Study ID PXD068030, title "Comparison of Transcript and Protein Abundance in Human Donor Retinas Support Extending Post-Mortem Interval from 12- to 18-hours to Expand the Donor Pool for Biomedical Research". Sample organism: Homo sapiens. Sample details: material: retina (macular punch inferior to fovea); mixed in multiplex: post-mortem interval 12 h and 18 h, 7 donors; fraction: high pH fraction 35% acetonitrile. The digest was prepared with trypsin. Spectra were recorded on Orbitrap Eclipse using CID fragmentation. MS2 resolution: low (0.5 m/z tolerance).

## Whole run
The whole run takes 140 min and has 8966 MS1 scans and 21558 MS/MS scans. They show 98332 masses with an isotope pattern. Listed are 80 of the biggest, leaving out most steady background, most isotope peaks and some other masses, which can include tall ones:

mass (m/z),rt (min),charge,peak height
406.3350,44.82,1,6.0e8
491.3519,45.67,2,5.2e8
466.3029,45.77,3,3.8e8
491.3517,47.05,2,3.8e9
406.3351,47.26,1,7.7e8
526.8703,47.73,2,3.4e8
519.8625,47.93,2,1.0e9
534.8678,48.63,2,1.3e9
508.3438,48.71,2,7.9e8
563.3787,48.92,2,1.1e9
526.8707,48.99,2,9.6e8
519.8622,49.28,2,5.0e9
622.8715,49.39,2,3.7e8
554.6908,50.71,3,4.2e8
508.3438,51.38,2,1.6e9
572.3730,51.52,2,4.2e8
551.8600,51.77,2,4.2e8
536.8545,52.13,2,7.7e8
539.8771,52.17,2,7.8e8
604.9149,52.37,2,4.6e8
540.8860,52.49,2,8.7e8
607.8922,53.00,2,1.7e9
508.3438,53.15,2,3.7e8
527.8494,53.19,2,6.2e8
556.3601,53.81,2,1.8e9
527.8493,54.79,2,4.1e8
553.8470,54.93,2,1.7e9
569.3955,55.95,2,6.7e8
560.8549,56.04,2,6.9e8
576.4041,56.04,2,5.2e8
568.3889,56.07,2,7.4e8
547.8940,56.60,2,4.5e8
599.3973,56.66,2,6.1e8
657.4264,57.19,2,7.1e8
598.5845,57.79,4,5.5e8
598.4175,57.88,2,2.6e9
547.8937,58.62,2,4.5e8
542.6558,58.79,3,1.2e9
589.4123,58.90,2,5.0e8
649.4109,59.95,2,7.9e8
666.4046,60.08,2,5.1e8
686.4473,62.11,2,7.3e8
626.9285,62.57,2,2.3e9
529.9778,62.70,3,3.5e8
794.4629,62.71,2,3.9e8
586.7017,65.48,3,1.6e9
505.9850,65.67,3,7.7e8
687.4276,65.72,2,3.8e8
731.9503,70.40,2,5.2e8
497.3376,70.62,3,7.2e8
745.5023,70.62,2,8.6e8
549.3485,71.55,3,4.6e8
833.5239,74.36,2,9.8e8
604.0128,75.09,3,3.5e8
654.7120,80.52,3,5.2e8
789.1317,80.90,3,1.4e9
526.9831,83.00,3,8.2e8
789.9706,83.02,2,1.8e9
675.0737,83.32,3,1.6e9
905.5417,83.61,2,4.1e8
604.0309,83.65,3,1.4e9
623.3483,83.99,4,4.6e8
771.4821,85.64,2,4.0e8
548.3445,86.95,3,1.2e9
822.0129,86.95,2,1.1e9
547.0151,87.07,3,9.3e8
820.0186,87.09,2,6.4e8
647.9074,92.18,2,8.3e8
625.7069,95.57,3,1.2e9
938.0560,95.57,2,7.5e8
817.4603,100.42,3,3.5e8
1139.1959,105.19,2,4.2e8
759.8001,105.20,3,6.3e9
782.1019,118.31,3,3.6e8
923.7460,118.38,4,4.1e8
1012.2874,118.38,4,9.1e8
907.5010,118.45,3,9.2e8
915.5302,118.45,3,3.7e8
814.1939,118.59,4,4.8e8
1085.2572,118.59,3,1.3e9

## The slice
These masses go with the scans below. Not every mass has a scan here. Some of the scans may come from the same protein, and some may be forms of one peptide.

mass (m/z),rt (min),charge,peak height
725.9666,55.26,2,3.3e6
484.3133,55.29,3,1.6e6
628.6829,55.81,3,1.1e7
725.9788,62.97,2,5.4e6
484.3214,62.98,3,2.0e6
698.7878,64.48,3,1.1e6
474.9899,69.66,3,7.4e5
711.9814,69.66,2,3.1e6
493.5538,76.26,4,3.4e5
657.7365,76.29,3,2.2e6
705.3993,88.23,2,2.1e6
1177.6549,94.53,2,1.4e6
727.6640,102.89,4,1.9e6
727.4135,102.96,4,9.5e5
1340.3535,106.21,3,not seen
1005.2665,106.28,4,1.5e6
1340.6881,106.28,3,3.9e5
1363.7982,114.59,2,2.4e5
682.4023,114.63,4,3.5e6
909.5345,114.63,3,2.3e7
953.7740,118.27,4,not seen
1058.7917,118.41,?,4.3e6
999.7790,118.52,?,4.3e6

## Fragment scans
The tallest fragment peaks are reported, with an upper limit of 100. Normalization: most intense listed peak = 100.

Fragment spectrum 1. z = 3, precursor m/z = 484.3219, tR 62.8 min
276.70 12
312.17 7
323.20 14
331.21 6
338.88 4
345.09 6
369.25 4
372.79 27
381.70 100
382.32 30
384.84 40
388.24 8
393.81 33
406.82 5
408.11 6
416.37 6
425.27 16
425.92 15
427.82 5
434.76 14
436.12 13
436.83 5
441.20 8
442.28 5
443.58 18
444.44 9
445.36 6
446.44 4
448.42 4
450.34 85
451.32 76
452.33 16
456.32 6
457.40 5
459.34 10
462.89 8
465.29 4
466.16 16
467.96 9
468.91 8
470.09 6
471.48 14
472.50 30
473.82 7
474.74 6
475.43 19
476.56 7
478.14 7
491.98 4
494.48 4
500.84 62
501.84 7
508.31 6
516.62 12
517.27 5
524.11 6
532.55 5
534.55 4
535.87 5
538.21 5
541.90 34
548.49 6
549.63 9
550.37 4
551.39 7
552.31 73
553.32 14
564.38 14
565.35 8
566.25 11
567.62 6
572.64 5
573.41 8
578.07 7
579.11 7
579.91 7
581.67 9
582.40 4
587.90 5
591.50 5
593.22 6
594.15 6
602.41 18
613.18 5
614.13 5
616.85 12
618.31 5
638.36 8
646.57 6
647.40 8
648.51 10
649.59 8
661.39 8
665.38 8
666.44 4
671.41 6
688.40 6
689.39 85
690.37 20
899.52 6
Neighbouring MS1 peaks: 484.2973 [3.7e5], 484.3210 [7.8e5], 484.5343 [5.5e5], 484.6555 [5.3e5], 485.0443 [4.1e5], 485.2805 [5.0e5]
Identified fragments: 552.31 y2; 276.70 y2²⁺; 665.38 y3; 381.70 y4²⁺; 425.27 y5²⁺; 602.41 b3; 689.39 b4; 393.81 b5²⁺; 899.52 b6; 450.34 b6²⁺; 500.84 b7²⁺; 384.84 b5-H2O²⁺; 553.32 y2 iso1; 666.44 y3 iso1; 690.37 b4 iso1
Interpretation: (+304.21)-IALSPITK(+304.21)
Chance of being right: 0.99

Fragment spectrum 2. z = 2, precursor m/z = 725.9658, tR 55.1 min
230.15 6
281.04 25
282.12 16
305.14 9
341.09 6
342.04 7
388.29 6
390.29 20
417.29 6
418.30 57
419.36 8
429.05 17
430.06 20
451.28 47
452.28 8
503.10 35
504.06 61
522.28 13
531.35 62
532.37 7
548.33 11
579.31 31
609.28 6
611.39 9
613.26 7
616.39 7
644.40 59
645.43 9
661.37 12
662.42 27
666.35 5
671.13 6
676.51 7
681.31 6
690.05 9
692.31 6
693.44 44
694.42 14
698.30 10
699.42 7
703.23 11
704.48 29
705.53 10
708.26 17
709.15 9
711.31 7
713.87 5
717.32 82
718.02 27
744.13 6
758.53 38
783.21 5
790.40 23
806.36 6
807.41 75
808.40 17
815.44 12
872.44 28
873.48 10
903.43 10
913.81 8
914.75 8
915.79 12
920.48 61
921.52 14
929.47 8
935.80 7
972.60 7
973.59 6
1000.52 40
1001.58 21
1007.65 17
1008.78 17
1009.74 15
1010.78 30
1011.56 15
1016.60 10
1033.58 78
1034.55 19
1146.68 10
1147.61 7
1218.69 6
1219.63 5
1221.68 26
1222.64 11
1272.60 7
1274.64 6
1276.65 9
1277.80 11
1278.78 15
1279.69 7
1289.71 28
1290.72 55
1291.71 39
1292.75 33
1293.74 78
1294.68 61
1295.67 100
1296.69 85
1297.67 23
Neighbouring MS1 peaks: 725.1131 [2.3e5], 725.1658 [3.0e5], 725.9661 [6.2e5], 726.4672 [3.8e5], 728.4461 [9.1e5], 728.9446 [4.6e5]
Identified fragments: 451.28 y1; 522.28 y2; 579.31 y3; 693.44 y4; 807.41 y5; 920.48 y6; 1033.58 y7; 418.30 b1; 531.35 b2; 644.40 b3; 758.53 b4; 872.44 b5; 929.47 b6; 1000.52 b7; 790.40 y5-NH3; 903.43 y6-NH3; 1016.60 y7-NH3; 390.29 a1; 616.39 a3; 972.60 a7; 419.36 b1 iso1; 452.28 y1 iso1; 532.37 b2 iso1; 645.43 b3 iso1; 694.42 y4 iso1; 808.40 y5 iso1; 873.48 b5 iso1; 921.52 y6 iso1; 1001.58 b7 iso1; 1034.55 y7 iso1
Interpretation: (+304.21)-LLLNNGAK(+304.21)
Chance of being right: 0.99

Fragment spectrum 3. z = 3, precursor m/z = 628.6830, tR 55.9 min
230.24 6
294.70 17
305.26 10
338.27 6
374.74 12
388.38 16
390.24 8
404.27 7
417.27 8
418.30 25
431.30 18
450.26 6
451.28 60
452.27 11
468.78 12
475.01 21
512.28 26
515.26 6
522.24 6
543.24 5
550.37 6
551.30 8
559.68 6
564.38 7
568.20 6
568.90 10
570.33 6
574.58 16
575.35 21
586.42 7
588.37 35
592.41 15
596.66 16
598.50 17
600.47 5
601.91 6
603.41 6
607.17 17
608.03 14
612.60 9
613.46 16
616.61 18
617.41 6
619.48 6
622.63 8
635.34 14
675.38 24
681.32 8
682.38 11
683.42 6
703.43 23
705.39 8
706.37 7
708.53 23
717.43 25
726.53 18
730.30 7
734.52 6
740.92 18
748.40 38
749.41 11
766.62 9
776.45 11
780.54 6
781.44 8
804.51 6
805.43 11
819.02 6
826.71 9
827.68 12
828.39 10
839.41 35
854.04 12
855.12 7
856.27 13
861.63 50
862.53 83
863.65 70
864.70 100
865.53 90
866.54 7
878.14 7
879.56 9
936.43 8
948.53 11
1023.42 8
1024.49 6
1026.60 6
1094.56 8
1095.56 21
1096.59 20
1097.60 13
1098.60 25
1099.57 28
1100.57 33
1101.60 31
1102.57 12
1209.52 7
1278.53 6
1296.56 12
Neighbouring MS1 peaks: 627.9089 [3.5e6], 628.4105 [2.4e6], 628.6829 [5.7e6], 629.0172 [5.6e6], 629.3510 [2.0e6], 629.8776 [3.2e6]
Identified fragments: 451.28 y1; 588.37 y2; 294.70 y2²⁺; 675.38 y3; 338.27 y3²⁺; 776.45 y4; 936.43 y5; 468.78 y5²⁺; 1023.42 y6; 512.28 y6²⁺; 568.90 y7²⁺; 740.92 y10²⁺; 404.27 b1; 564.38 b2; 635.34 b3; 748.40 b4; 861.63 b5; 431.30 b5²⁺; 948.53 b6; 475.01 b6²⁺; 1209.52 b8; 1296.56 b9; 717.43 b10²⁺; 570.33 y2-H2O; 730.30 b4-H2O; 708.53 b10-H2O²⁺; 622.63 parent-H2O³⁺; 452.27 y1 iso1; 749.41 b4 iso1; 1024.49 y6 iso1
Interpretation: (+304.21)-VC(+57.02)ALLSC(+57.02)TSHK(+304.21)
Chance of being right: 0.99

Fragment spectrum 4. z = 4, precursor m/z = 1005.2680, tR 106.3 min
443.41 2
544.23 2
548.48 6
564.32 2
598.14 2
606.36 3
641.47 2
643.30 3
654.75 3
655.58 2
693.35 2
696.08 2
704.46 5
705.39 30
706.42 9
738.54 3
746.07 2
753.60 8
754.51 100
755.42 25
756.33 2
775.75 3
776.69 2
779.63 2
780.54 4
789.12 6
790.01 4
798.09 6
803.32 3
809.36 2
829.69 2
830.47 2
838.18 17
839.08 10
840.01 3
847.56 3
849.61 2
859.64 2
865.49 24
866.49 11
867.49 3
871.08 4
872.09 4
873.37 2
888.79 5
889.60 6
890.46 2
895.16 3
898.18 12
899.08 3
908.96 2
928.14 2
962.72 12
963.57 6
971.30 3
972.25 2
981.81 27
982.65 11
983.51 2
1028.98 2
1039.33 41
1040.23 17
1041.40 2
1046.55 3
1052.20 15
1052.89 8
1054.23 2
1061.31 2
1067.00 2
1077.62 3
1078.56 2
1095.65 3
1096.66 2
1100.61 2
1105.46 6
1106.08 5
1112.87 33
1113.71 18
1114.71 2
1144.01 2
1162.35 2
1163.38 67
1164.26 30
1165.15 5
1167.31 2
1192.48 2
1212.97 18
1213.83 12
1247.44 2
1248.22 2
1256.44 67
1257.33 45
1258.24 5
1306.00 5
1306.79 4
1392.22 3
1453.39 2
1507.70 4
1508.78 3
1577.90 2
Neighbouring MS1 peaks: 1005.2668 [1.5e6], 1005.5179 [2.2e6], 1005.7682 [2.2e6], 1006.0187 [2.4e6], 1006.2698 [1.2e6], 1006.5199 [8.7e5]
Identified fragments: 1095.65 y7; 1039.33 y15²⁺; 1112.87 y16²⁺; 1163.38 y17²⁺; 1212.97 y18²⁺; 1256.44 y19²⁺; 838.18 y19³⁺; 1052.20 y25³⁺; 606.36 b3; 705.39 b4; 865.49 b5; 1507.70 b11; 754.51 b11²⁺; 898.18 b14²⁺; 962.72 b6 or b15-H2O²⁺; 706.42 b4 iso1; 866.49 b5 iso1; 1096.66 y7 iso1; 1508.78 b11 iso1
Interpretation: (+304.21)-STLVC(+57.02)PDC(+57.02)GNVSVTFDPFC(+57.02)YLSVPLPISHK(+304.21)
Chance of being right: 0.99

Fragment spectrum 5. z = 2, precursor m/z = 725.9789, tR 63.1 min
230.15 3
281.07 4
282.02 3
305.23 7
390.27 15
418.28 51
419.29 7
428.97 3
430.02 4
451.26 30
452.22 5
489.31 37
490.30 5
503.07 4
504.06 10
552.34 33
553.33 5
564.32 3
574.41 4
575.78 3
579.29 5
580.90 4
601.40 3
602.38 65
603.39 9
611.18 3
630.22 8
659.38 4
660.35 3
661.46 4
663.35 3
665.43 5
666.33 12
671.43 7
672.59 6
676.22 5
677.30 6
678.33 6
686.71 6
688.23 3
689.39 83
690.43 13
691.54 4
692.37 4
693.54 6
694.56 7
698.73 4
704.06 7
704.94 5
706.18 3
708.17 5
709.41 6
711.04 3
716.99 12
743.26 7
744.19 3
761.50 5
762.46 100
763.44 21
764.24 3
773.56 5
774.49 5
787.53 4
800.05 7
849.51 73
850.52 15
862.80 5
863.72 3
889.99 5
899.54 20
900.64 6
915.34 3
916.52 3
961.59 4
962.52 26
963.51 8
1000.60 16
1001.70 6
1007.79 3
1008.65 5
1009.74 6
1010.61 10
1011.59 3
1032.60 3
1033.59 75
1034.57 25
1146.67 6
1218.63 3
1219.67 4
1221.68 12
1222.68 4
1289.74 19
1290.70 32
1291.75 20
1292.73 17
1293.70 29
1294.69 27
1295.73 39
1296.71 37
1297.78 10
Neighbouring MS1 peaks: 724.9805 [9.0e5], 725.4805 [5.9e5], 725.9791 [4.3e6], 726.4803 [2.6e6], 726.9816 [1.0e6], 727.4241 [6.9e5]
The same neutral mass as scan 1, in a different charge state and at about the same time. The peaks in common include that scan's b3, b4, b6, y2 and y3.
Identified fragments: 451.26 y1; 552.34 y2; 665.43 y3; 762.46 y4; 849.51 y5; 962.52 y6; 1033.59 y7; 418.28 b1; 489.31 b2; 602.38 b3; 689.39 b4; 899.54 b6; 1000.60 b7; 671.43 b4-H2O; 390.27 a1; 574.41 a3; 661.46 a4; 716.99 parent-H2O²⁺; 419.29 b1 iso1; 452.22 y1 iso1; 490.30 b2 iso1; 553.33 y2 iso1; 603.39 b3 iso1; 690.43 b4 iso1; 763.44 y4 iso1; 850.52 y5 iso1; 900.64 b6 iso1; 963.51 y6 iso1; 1001.70 b7 iso1; 1034.57 y7 iso1
Interpretation: (+304.21)-IALSPITK(+304.21)
Chance of being right: 0.99

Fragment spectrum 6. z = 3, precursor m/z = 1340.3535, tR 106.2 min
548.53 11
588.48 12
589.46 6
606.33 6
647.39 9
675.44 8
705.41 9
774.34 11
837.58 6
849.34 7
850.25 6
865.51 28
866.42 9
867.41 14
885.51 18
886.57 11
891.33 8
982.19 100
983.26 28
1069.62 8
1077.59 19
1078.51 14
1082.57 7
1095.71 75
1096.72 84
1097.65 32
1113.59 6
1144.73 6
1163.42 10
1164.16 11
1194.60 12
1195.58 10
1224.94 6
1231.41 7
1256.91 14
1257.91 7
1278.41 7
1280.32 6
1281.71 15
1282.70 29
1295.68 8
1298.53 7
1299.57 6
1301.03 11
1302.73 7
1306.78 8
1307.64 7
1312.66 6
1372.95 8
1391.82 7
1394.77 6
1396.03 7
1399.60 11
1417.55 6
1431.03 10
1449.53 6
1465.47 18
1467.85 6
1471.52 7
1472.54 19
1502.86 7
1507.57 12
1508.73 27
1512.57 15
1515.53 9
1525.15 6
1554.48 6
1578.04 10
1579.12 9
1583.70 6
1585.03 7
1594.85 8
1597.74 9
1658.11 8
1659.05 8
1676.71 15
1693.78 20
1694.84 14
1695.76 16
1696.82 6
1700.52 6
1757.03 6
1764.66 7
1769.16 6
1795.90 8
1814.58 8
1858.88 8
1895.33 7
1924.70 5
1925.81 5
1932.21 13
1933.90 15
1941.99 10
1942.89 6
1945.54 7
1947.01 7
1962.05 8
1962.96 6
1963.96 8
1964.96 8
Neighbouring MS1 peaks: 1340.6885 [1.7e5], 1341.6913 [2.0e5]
Identified fragments: 588.48 y2; 675.44 y3; 885.51 y5; 1095.71 y7; 548.53 y7²⁺; 1194.60 y8; 1281.71 y9; 1394.77 y10; 1962.05 y14; 1163.42 y17²⁺; 606.33 b3; 705.41 b4; 865.51 b5; 1507.57 b11; 1594.85 b12; 1693.78 b13; 1941.99 b15; 1312.66 b20²⁺; 867.41 y5-H2O; 1676.71 b13-NH3; 866.42 b5 iso1; 886.57 y5 iso1; 1195.58 y8 iso1; 1694.84 b13 iso1; 1942.89 b15 iso1; 1962.96 y14 iso1
Interpretation: (+304.21)-STLVC(+57.02)PDC(+57.02)GNVSVTFDPFC(+57.02)YLSVPLPISHK(+304.21) isolated at M+1
Chance of being right: 0.20
Competing matches: (+304.21)-STLVC(+57.02)PDC(+57.02)GN(+0.98)VSVTFDPFC(+57.02)YLSVPLPISHK(+304.21) (confidence 0.05)
Either deamidation, or the instrument picked a heavier isotope.

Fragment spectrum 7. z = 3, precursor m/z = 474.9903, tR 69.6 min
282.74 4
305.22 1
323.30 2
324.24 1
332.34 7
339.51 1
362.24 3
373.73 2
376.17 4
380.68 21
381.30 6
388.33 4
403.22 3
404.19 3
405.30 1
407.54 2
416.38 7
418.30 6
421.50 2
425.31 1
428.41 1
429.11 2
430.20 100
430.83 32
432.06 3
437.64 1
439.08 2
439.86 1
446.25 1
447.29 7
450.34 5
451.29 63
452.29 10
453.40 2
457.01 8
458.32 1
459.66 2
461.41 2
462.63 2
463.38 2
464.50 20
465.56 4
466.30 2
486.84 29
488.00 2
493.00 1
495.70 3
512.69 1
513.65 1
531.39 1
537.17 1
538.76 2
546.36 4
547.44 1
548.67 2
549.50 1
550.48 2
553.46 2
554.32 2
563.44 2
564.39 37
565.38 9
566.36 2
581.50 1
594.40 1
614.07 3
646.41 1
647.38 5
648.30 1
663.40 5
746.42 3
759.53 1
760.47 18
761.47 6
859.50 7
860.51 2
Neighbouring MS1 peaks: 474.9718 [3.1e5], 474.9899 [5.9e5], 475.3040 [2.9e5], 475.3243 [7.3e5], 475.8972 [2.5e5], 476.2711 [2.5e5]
Identified fragments: 451.29 y1; 564.39 y2; 282.74 y2²⁺; 663.40 y3; 332.34 y3²⁺; 418.30 b1; 647.38 b4; 760.47 b5; 380.68 b5²⁺; 859.50 b6; 430.20 b6²⁺; 486.84 b7²⁺; 546.36 y2-H2O; 452.29 y1 iso1; 547.44 y2-H2O iso1; 565.38 y2 iso1; 648.30 b4 iso1; 761.47 b5 iso1; 860.51 b6 iso1
Interpretation: (+304.21)-LSAAIVLK(+304.21)
Chance of being right: 0.98

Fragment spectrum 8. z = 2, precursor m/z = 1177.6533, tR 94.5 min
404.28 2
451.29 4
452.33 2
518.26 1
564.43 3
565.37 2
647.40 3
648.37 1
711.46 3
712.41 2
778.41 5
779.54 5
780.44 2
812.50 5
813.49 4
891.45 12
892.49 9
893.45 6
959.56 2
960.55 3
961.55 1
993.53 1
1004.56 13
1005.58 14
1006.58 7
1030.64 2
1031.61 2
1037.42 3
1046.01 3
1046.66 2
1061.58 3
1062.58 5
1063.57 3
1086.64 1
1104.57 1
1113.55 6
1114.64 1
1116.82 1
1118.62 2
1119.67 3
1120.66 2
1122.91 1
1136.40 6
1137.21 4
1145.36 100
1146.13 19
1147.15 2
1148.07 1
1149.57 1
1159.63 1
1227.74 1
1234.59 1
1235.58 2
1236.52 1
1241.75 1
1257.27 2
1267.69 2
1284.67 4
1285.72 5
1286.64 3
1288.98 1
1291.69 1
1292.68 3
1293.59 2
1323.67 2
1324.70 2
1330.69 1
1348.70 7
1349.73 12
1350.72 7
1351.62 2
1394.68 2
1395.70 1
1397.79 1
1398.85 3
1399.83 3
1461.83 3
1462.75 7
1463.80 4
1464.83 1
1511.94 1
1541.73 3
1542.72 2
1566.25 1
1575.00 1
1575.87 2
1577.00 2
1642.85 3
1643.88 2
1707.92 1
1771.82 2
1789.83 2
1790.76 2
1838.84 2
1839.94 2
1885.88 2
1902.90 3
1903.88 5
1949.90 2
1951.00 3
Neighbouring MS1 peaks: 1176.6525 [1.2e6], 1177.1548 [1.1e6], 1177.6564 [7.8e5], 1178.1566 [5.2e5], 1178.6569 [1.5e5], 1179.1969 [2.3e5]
Identified fragments: 451.29 y1; 564.43 y2; 711.46 y3; 812.50 y4; 959.56 y5; 1030.64 y6; 1348.70 y10; 1461.83 y11; 1949.90 y15; 892.49 b5; 1005.58 b6; 1062.58 b7; 1119.67 b8; 1323.67 b10; 1394.68 b11; 1541.73 b12; 1642.85 b13; 1789.83 b14; 1902.90 b15; 1885.88 b15-NH3; 893.45 b5 iso1; 1006.58 b6 iso1; 1063.57 b7 iso1; 1120.66 b8 iso1; 1395.70 b11 iso1; 1542.72 b12 iso1; 1643.88 b13 iso1; 1790.76 b14 iso1
Interpretation: (+304.21)-VN(+0.98)EMIIGGGM(+15.99)AFTFLK(+304.21) isolated at M+1
Chance of being right: 0.90

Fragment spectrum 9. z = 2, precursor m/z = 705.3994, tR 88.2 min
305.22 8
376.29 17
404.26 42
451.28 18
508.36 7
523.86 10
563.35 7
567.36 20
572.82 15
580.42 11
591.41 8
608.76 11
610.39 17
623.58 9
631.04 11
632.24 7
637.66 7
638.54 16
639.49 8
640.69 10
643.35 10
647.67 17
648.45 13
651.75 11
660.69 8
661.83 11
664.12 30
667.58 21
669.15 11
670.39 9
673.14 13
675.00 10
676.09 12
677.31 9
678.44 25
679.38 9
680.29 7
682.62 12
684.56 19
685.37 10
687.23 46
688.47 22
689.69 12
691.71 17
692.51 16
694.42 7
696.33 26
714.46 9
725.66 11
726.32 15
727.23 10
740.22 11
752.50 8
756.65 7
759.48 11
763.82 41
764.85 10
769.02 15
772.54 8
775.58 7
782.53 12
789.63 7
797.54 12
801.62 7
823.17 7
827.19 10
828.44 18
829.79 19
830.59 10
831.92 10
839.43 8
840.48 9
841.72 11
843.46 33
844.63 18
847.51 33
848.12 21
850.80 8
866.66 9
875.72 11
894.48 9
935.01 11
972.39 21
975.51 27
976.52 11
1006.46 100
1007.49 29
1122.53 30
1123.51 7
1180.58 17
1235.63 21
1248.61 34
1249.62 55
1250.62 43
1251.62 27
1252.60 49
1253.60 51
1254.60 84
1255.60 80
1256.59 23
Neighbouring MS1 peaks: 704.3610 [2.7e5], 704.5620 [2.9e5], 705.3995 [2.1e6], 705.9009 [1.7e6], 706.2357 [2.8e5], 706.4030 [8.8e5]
Identified fragments: 843.46 y7; 1006.46 y8; 404.26 b1; 567.36 b2; 714.46 b3; 828.44 b5; 975.51 b6; 1122.53 b7; 1235.63 b8; 376.29 a1; 844.63 y7 iso1; 976.52 b6 iso1; 1007.49 y8 iso1; 1123.51 b7 iso1
Interpretation: (+304.21)-VYFGGFFIR
Chance of being right: 0.90

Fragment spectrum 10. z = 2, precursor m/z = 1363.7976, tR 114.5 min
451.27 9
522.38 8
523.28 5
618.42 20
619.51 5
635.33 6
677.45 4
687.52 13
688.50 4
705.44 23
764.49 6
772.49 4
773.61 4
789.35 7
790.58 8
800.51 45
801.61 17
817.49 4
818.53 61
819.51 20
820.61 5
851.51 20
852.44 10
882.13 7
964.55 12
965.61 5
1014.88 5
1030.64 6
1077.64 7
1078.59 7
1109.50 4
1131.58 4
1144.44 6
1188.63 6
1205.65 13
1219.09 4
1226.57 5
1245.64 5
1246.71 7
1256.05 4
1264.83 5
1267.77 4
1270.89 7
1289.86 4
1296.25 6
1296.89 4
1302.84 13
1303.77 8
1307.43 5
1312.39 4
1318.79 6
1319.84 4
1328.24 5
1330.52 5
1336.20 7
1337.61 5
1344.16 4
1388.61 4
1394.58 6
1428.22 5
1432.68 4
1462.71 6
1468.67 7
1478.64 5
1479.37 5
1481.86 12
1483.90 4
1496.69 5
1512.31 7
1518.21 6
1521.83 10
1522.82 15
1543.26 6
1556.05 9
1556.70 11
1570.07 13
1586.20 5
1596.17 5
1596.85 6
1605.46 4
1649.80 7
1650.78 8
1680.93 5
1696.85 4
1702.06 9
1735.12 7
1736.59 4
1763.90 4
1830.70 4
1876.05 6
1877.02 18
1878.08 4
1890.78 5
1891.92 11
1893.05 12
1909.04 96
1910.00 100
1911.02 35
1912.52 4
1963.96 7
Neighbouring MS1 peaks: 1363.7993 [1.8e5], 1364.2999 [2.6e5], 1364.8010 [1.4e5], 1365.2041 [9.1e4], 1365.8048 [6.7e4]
Identified fragments: 451.27 y1; 522.38 y2; 635.33 y3; 764.49 y4; 851.51 y5; 964.55 y6; 1077.64 y7; 1205.65 y8; 1318.79 y9; 1481.86 y10; 1596.85 y11; 1909.04 y14; 618.42 b3; 705.44 b4; 818.53 b5; 1245.64 b9; 1521.83 b11; 1649.80 b12; 1876.05 b14; 1188.63 y8-NH3; 1680.93 y12-NH3; 1891.92 y14-NH3; 687.52 b4-H2O; 800.51 b5-H2O; 677.45 a4; 790.58 a5; 619.51 b3 iso1; 688.50 b4-H2O iso1; 801.61 b5-H2O iso1; 819.51 b5 iso1; 852.44 y5 iso1; 965.61 y6 iso1; 1319.84 y9 iso1; 1650.78 b12 iso1; 1893.05 y14-NH3 iso1; 1910.00 y14 iso1
Interpretation: (+304.21)-SLLSIPNTDYIQLLSEIAK(+304.21)
Chance of being right: 0.99

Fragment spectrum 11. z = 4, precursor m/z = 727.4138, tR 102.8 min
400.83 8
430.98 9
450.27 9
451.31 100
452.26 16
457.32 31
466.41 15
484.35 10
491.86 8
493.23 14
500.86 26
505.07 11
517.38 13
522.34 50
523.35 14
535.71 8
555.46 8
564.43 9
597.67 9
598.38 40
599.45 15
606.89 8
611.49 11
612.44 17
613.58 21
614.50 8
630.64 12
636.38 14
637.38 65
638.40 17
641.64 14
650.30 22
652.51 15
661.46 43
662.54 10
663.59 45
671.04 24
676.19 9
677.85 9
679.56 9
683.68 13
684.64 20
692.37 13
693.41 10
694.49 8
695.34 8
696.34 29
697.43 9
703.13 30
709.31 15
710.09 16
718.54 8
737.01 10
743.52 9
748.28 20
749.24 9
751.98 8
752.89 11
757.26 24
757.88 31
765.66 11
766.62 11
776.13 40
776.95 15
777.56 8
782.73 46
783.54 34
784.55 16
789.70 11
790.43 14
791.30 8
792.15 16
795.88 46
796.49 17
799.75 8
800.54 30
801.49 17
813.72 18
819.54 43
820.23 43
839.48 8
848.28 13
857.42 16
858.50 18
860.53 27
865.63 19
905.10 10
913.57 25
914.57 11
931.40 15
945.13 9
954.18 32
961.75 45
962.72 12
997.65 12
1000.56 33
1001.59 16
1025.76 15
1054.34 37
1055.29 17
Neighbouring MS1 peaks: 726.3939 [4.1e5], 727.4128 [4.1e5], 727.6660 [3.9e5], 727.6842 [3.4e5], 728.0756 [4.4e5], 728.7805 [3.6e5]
Identified fragments: 451.31 y1; 522.34 y2; 637.38 y3; 857.42 y5; 954.18 y14²⁺; 997.65 y15²⁺; 517.38 b2; 913.57 b5; 1000.56 b6; 905.10 b13²⁺; 961.75 b14²⁺; 1025.76 b15²⁺; 800.54 b4 or y4; 1054.34 y16²⁺ or b16²⁺; 452.26 y1 iso1; 523.35 y2 iso1; 638.40 y3 iso1; 914.57 b5 iso1; 1001.59 b6 iso1
Interpretation: (+304.21)-VLPWLSPEVLQQNLQGYDAK(+304.21)
Chance of being right: 0.99

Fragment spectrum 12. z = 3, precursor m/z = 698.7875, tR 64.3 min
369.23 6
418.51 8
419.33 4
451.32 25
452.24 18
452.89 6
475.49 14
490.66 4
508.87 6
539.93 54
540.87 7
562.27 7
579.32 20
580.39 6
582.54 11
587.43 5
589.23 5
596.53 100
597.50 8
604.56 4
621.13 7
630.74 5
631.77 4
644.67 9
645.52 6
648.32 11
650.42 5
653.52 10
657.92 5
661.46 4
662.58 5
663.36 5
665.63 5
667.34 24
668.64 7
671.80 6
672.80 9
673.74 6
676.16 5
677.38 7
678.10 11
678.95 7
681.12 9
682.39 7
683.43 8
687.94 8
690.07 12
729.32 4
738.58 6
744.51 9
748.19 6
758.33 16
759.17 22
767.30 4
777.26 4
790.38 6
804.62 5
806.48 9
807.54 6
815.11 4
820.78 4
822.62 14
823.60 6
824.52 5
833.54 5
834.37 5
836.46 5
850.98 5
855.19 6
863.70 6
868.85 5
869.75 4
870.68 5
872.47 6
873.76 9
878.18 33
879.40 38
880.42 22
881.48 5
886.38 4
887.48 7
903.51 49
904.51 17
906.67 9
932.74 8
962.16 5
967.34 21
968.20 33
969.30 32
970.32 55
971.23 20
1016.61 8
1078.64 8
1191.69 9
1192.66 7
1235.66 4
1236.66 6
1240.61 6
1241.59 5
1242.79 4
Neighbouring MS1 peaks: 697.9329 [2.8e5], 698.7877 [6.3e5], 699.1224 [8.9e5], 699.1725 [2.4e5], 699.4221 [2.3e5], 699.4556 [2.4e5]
Identified fragments: 451.32 y1; 579.32 y2; 806.48 y4; 903.51 y5; 1016.61 y6; 508.87 y6²⁺; 836.46 b2; 475.49 b3²⁺; 1078.64 b4; 539.93 b4²⁺; 1191.69 b5; 596.53 b5²⁺; 758.33 b8²⁺; 822.62 b9²⁺; 580.39 y2 iso1; 807.54 y4 iso1; 904.51 y5 iso1; 1192.66 b5 iso1
Interpretation: (+304.21)-K(+304.21)VIELPNIQK(+304.21)
Chance of being right: 0.99

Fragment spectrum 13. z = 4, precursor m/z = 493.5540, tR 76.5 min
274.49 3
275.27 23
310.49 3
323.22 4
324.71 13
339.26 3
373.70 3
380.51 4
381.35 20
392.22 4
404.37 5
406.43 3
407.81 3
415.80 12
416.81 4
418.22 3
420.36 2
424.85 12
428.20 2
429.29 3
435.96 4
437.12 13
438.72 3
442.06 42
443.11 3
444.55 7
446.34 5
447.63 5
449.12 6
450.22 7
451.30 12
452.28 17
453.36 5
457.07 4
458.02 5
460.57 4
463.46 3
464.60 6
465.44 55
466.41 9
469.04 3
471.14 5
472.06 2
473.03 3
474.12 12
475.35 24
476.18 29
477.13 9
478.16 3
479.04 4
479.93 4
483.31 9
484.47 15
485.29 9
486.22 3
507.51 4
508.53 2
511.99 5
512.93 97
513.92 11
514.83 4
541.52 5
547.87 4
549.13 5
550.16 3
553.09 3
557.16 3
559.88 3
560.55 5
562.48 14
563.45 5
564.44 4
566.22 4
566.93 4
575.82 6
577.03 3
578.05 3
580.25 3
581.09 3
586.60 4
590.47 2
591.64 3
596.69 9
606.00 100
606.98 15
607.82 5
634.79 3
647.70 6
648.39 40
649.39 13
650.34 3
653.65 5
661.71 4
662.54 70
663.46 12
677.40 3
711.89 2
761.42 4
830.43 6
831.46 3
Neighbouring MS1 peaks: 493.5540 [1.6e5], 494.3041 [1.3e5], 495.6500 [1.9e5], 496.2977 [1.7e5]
Identified fragments: 451.30 y1; 580.25 y2; 677.40 y3; 512.93 y6²⁺; 562.48 y7²⁺; 606.00 y8²⁺; 662.54 y9²⁺; 442.06 y9³⁺; 452.28 b1; 648.39 b3; 465.44 b6-H2O²⁺; 453.36 b1 iso1; 649.39 b3 iso1
Interpretation: (+304.21)-FPVISVPHLPEK(+304.21)
Chance of being right: 0.99

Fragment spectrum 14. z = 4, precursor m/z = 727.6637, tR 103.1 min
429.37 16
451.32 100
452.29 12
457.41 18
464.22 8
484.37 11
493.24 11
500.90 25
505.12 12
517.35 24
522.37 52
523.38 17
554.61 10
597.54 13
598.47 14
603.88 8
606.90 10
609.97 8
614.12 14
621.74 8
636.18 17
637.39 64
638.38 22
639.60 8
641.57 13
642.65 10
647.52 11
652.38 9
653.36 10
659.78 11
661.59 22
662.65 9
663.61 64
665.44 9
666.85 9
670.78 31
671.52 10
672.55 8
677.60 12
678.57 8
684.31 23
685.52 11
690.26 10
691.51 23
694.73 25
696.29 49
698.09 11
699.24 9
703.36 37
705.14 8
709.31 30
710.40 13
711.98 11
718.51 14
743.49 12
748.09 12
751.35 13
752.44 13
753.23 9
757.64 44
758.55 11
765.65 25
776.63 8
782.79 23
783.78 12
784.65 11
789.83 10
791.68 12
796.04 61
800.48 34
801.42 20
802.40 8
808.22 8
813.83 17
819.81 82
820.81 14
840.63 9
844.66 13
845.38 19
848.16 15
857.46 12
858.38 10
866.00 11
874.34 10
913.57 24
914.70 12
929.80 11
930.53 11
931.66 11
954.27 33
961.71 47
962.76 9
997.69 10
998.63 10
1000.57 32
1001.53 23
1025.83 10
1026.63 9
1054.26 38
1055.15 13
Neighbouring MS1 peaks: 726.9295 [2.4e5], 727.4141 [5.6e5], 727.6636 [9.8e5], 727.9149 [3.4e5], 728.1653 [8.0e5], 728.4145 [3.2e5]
Identified fragments: 451.32 y1; 522.37 y2; 637.39 y3; 857.46 y5; 954.27 y14²⁺; 997.69 y15²⁺; 517.35 b2; 913.57 b5; 1000.57 b6; 848.16 b12²⁺; 961.71 b14²⁺; 1025.83 b15²⁺; 800.48 y4 or b4; 1054.26 y16²⁺ or b16²⁺; 452.29 y1 iso1; 523.38 y2 iso1; 638.38 y3 iso1; 914.70 b5 iso1; 1001.53 b6 iso1
Interpretation: (+304.21)-VLPWLSPEVLQQNLQGYDAK(+304.21) isolated at M+1
Chance of being right: 0.99

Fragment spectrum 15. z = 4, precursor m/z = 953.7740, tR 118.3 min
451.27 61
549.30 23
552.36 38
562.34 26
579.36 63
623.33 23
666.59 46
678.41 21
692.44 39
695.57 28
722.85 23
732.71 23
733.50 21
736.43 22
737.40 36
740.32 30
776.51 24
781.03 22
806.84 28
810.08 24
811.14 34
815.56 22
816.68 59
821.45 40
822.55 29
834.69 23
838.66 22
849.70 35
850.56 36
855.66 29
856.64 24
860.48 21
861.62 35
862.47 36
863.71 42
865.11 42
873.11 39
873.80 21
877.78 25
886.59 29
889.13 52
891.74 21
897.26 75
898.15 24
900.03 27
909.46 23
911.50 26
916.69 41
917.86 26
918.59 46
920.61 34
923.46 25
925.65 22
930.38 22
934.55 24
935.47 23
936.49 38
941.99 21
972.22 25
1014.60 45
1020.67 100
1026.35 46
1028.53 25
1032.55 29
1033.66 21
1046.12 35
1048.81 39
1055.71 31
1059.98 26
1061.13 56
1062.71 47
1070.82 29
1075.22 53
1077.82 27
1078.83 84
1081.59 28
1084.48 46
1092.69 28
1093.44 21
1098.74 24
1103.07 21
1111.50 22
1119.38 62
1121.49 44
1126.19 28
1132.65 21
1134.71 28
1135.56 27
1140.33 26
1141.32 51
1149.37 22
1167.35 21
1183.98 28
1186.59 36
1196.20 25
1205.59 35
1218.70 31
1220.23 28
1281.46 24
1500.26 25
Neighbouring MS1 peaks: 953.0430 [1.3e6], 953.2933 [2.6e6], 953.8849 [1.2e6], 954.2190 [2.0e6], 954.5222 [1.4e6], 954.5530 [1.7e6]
Identified fragments: 451.27 y1; 579.36 y2; 678.41 y3; 815.56 y4; 1092.69 y16²⁺; 776.51 b4; 1218.70 b8; 1078.83 b26³⁺; 562.34 y2-NH3; 911.50 y5-NH3
Interpretation: (+304.21)-QDLDPVMDLLALYQGHLANFPDIIHVQK(+304.21)
Chance of being right: 0.90

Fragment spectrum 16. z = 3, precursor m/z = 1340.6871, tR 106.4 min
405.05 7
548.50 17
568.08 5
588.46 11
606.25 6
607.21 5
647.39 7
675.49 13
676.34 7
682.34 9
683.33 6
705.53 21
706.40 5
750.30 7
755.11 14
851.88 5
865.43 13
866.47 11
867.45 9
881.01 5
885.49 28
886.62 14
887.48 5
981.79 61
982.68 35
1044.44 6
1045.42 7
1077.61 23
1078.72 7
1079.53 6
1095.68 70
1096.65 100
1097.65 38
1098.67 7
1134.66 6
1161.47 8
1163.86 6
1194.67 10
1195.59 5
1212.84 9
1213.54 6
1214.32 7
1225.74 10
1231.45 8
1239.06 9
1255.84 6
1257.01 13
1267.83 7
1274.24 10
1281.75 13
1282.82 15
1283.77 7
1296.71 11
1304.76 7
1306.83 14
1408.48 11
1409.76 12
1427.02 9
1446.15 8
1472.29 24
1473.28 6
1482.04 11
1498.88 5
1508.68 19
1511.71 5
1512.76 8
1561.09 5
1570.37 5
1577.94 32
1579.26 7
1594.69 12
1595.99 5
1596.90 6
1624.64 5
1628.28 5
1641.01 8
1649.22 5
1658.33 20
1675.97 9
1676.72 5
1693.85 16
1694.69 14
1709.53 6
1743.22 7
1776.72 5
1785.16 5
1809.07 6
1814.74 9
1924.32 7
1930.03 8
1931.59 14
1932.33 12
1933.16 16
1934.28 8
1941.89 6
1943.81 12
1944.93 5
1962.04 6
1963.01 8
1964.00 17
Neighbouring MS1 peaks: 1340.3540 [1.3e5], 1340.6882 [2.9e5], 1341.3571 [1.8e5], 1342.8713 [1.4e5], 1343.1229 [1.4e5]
Identified fragments: 588.46 y2; 675.49 y3; 885.49 y5; 1095.68 y7; 548.50 y7²⁺; 1194.67 y8; 1281.75 y9; 1962.04 y14; 981.79 y14²⁺; 1212.84 y18²⁺; 606.25 b3; 705.53 b4; 865.43 b5; 1408.48 b10; 1594.69 b12; 1693.85 b13; 1941.89 b15; 1231.45 b19²⁺; 1296.71 y20-H2O²⁺; 1676.72 b13-NH3; 1077.61 b7 or b17²⁺; 676.34 y3 iso1; 706.40 b4 iso1; 886.62 y5 iso1; 1195.59 y8 iso1; 1694.69 b13 iso1; 1963.01 y14 iso1
Interpretation: (+304.21)-STLVC(+57.02)PDC(+57.02)GNVSVTFDPFC(+57.02)YLSVPLPISHK(+304.21) isolated at M+2
Chance of being right: 0.60
Competing matches: (+304.21)-STLVC(+57.02)PDC(+57.02)GN(+0.98)VSVTFDPFC(+57.02)YLSVPLPISHK(+304.21) isolated at M+1 (confidence 0.40)
Either deamidation, or the instrument picked a heavier isotope.

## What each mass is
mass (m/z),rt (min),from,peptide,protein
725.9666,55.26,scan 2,(+304.21)-LLLNNGAK(+304.21),AKR1B1
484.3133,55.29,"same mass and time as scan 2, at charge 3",(+304.21)-LLLNNGAK(+304.21),AKR1B1
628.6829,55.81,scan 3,(+304.21)-VC(+57.02)ALLSC(+57.02)TSHK(+304.21),AKR1B1
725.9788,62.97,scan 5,(+304.21)-IALSPITK(+304.21),NUP133
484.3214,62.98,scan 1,(+304.21)-IALSPITK(+304.21),NUP133
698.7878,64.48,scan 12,(+304.21)-K(+304.21)VIELPNIQK(+304.21),USP11
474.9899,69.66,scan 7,(+304.21)-LSAAIVLK(+304.21),NUP133
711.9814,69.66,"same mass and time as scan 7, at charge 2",(+304.21)-LSAAIVLK(+304.21),NUP133
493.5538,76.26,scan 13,(+304.21)-FPVISVPHLPEK(+304.21),SNX18
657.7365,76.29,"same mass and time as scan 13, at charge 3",(+304.21)-FPVISVPHLPEK(+304.21),SNX18
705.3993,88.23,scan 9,(+304.21)-VYFGGFFIR,PANK4
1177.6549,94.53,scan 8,(+304.21)-VN(+0.98)EMIIGGGM(+15.99)AFTFLK(+304.21) isolated at M+1,PGK1
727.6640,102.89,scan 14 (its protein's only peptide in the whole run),(+304.21)-VLPWLSPEVLQQNLQGYDAK(+304.21) isolated at M+1,STRADA (rests on one peptide)
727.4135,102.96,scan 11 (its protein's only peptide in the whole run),(+304.21)-VLPWLSPEVLQQNLQGYDAK(+304.21),STRADA (rests on one peptide)
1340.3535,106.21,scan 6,(+304.21)-STLVC(+57.02)PDC(+57.02)GNVSVTFDPFC(+57.02)YLSVPLPISHK(+304.21) isolated at M+1 (only a guess),"USP11, if the peptide is right"
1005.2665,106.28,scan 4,(+304.21)-STLVC(+57.02)PDC(+57.02)GNVSVTFDPFC(+57.02)YLSVPLPISHK(+304.21),USP11
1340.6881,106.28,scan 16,(+304.21)-STLVC(+57.02)PDC(+57.02)GNVSVTFDPFC(+57.02)YLSVPLPISHK(+304.21) isolated at M+2 (uncertain),USP11
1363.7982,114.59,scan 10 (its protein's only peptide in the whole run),(+304.21)-SLLSIPNTDYIQLLSEIAK(+304.21),PRKRA (rests on one peptide)
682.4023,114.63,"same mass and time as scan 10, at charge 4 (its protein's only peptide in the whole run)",(+304.21)-SLLSIPNTDYIQLLSEIAK(+304.21),PRKRA (rests on one peptide)
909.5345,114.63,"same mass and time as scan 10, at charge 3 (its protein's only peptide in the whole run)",(+304.21)-SLLSIPNTDYIQLLSEIAK(+304.21),PRKRA (rests on one peptide)
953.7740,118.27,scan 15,(+304.21)-QDLDPVMDLLALYQGHLANFPDIIHVQK(+304.21),SNX18
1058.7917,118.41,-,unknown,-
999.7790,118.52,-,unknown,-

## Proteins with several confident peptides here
- Scans 1, 5 and 7: 2 peptides of Nuclear pore complex protein Nup133 (NUP133, Q8WUM0). These scans cover residues 128-135 and 647-654 of its 1156 residues.
- Scans 2 and 3: 2 peptides of Aldo-keto reductase family 1 member B1 (AKR1B1, P15121). These scans cover residues 5-12 and 298-308 of its 316 residues.
- Scans 4, 12 and 16: 2 peptides of Ubiquitin carboxyl-terminal hydrolase 11 (USP11, P51784). These scans cover residues 182-191 and 464-493 of its 963 residues. Scan 6 may belong here too.
- Scans 13 and 15: 2 peptides of Sorting nexin-18 (SNX18, Q96RF0). These scans cover residues 327-338 and 513-540 of its 628 residues.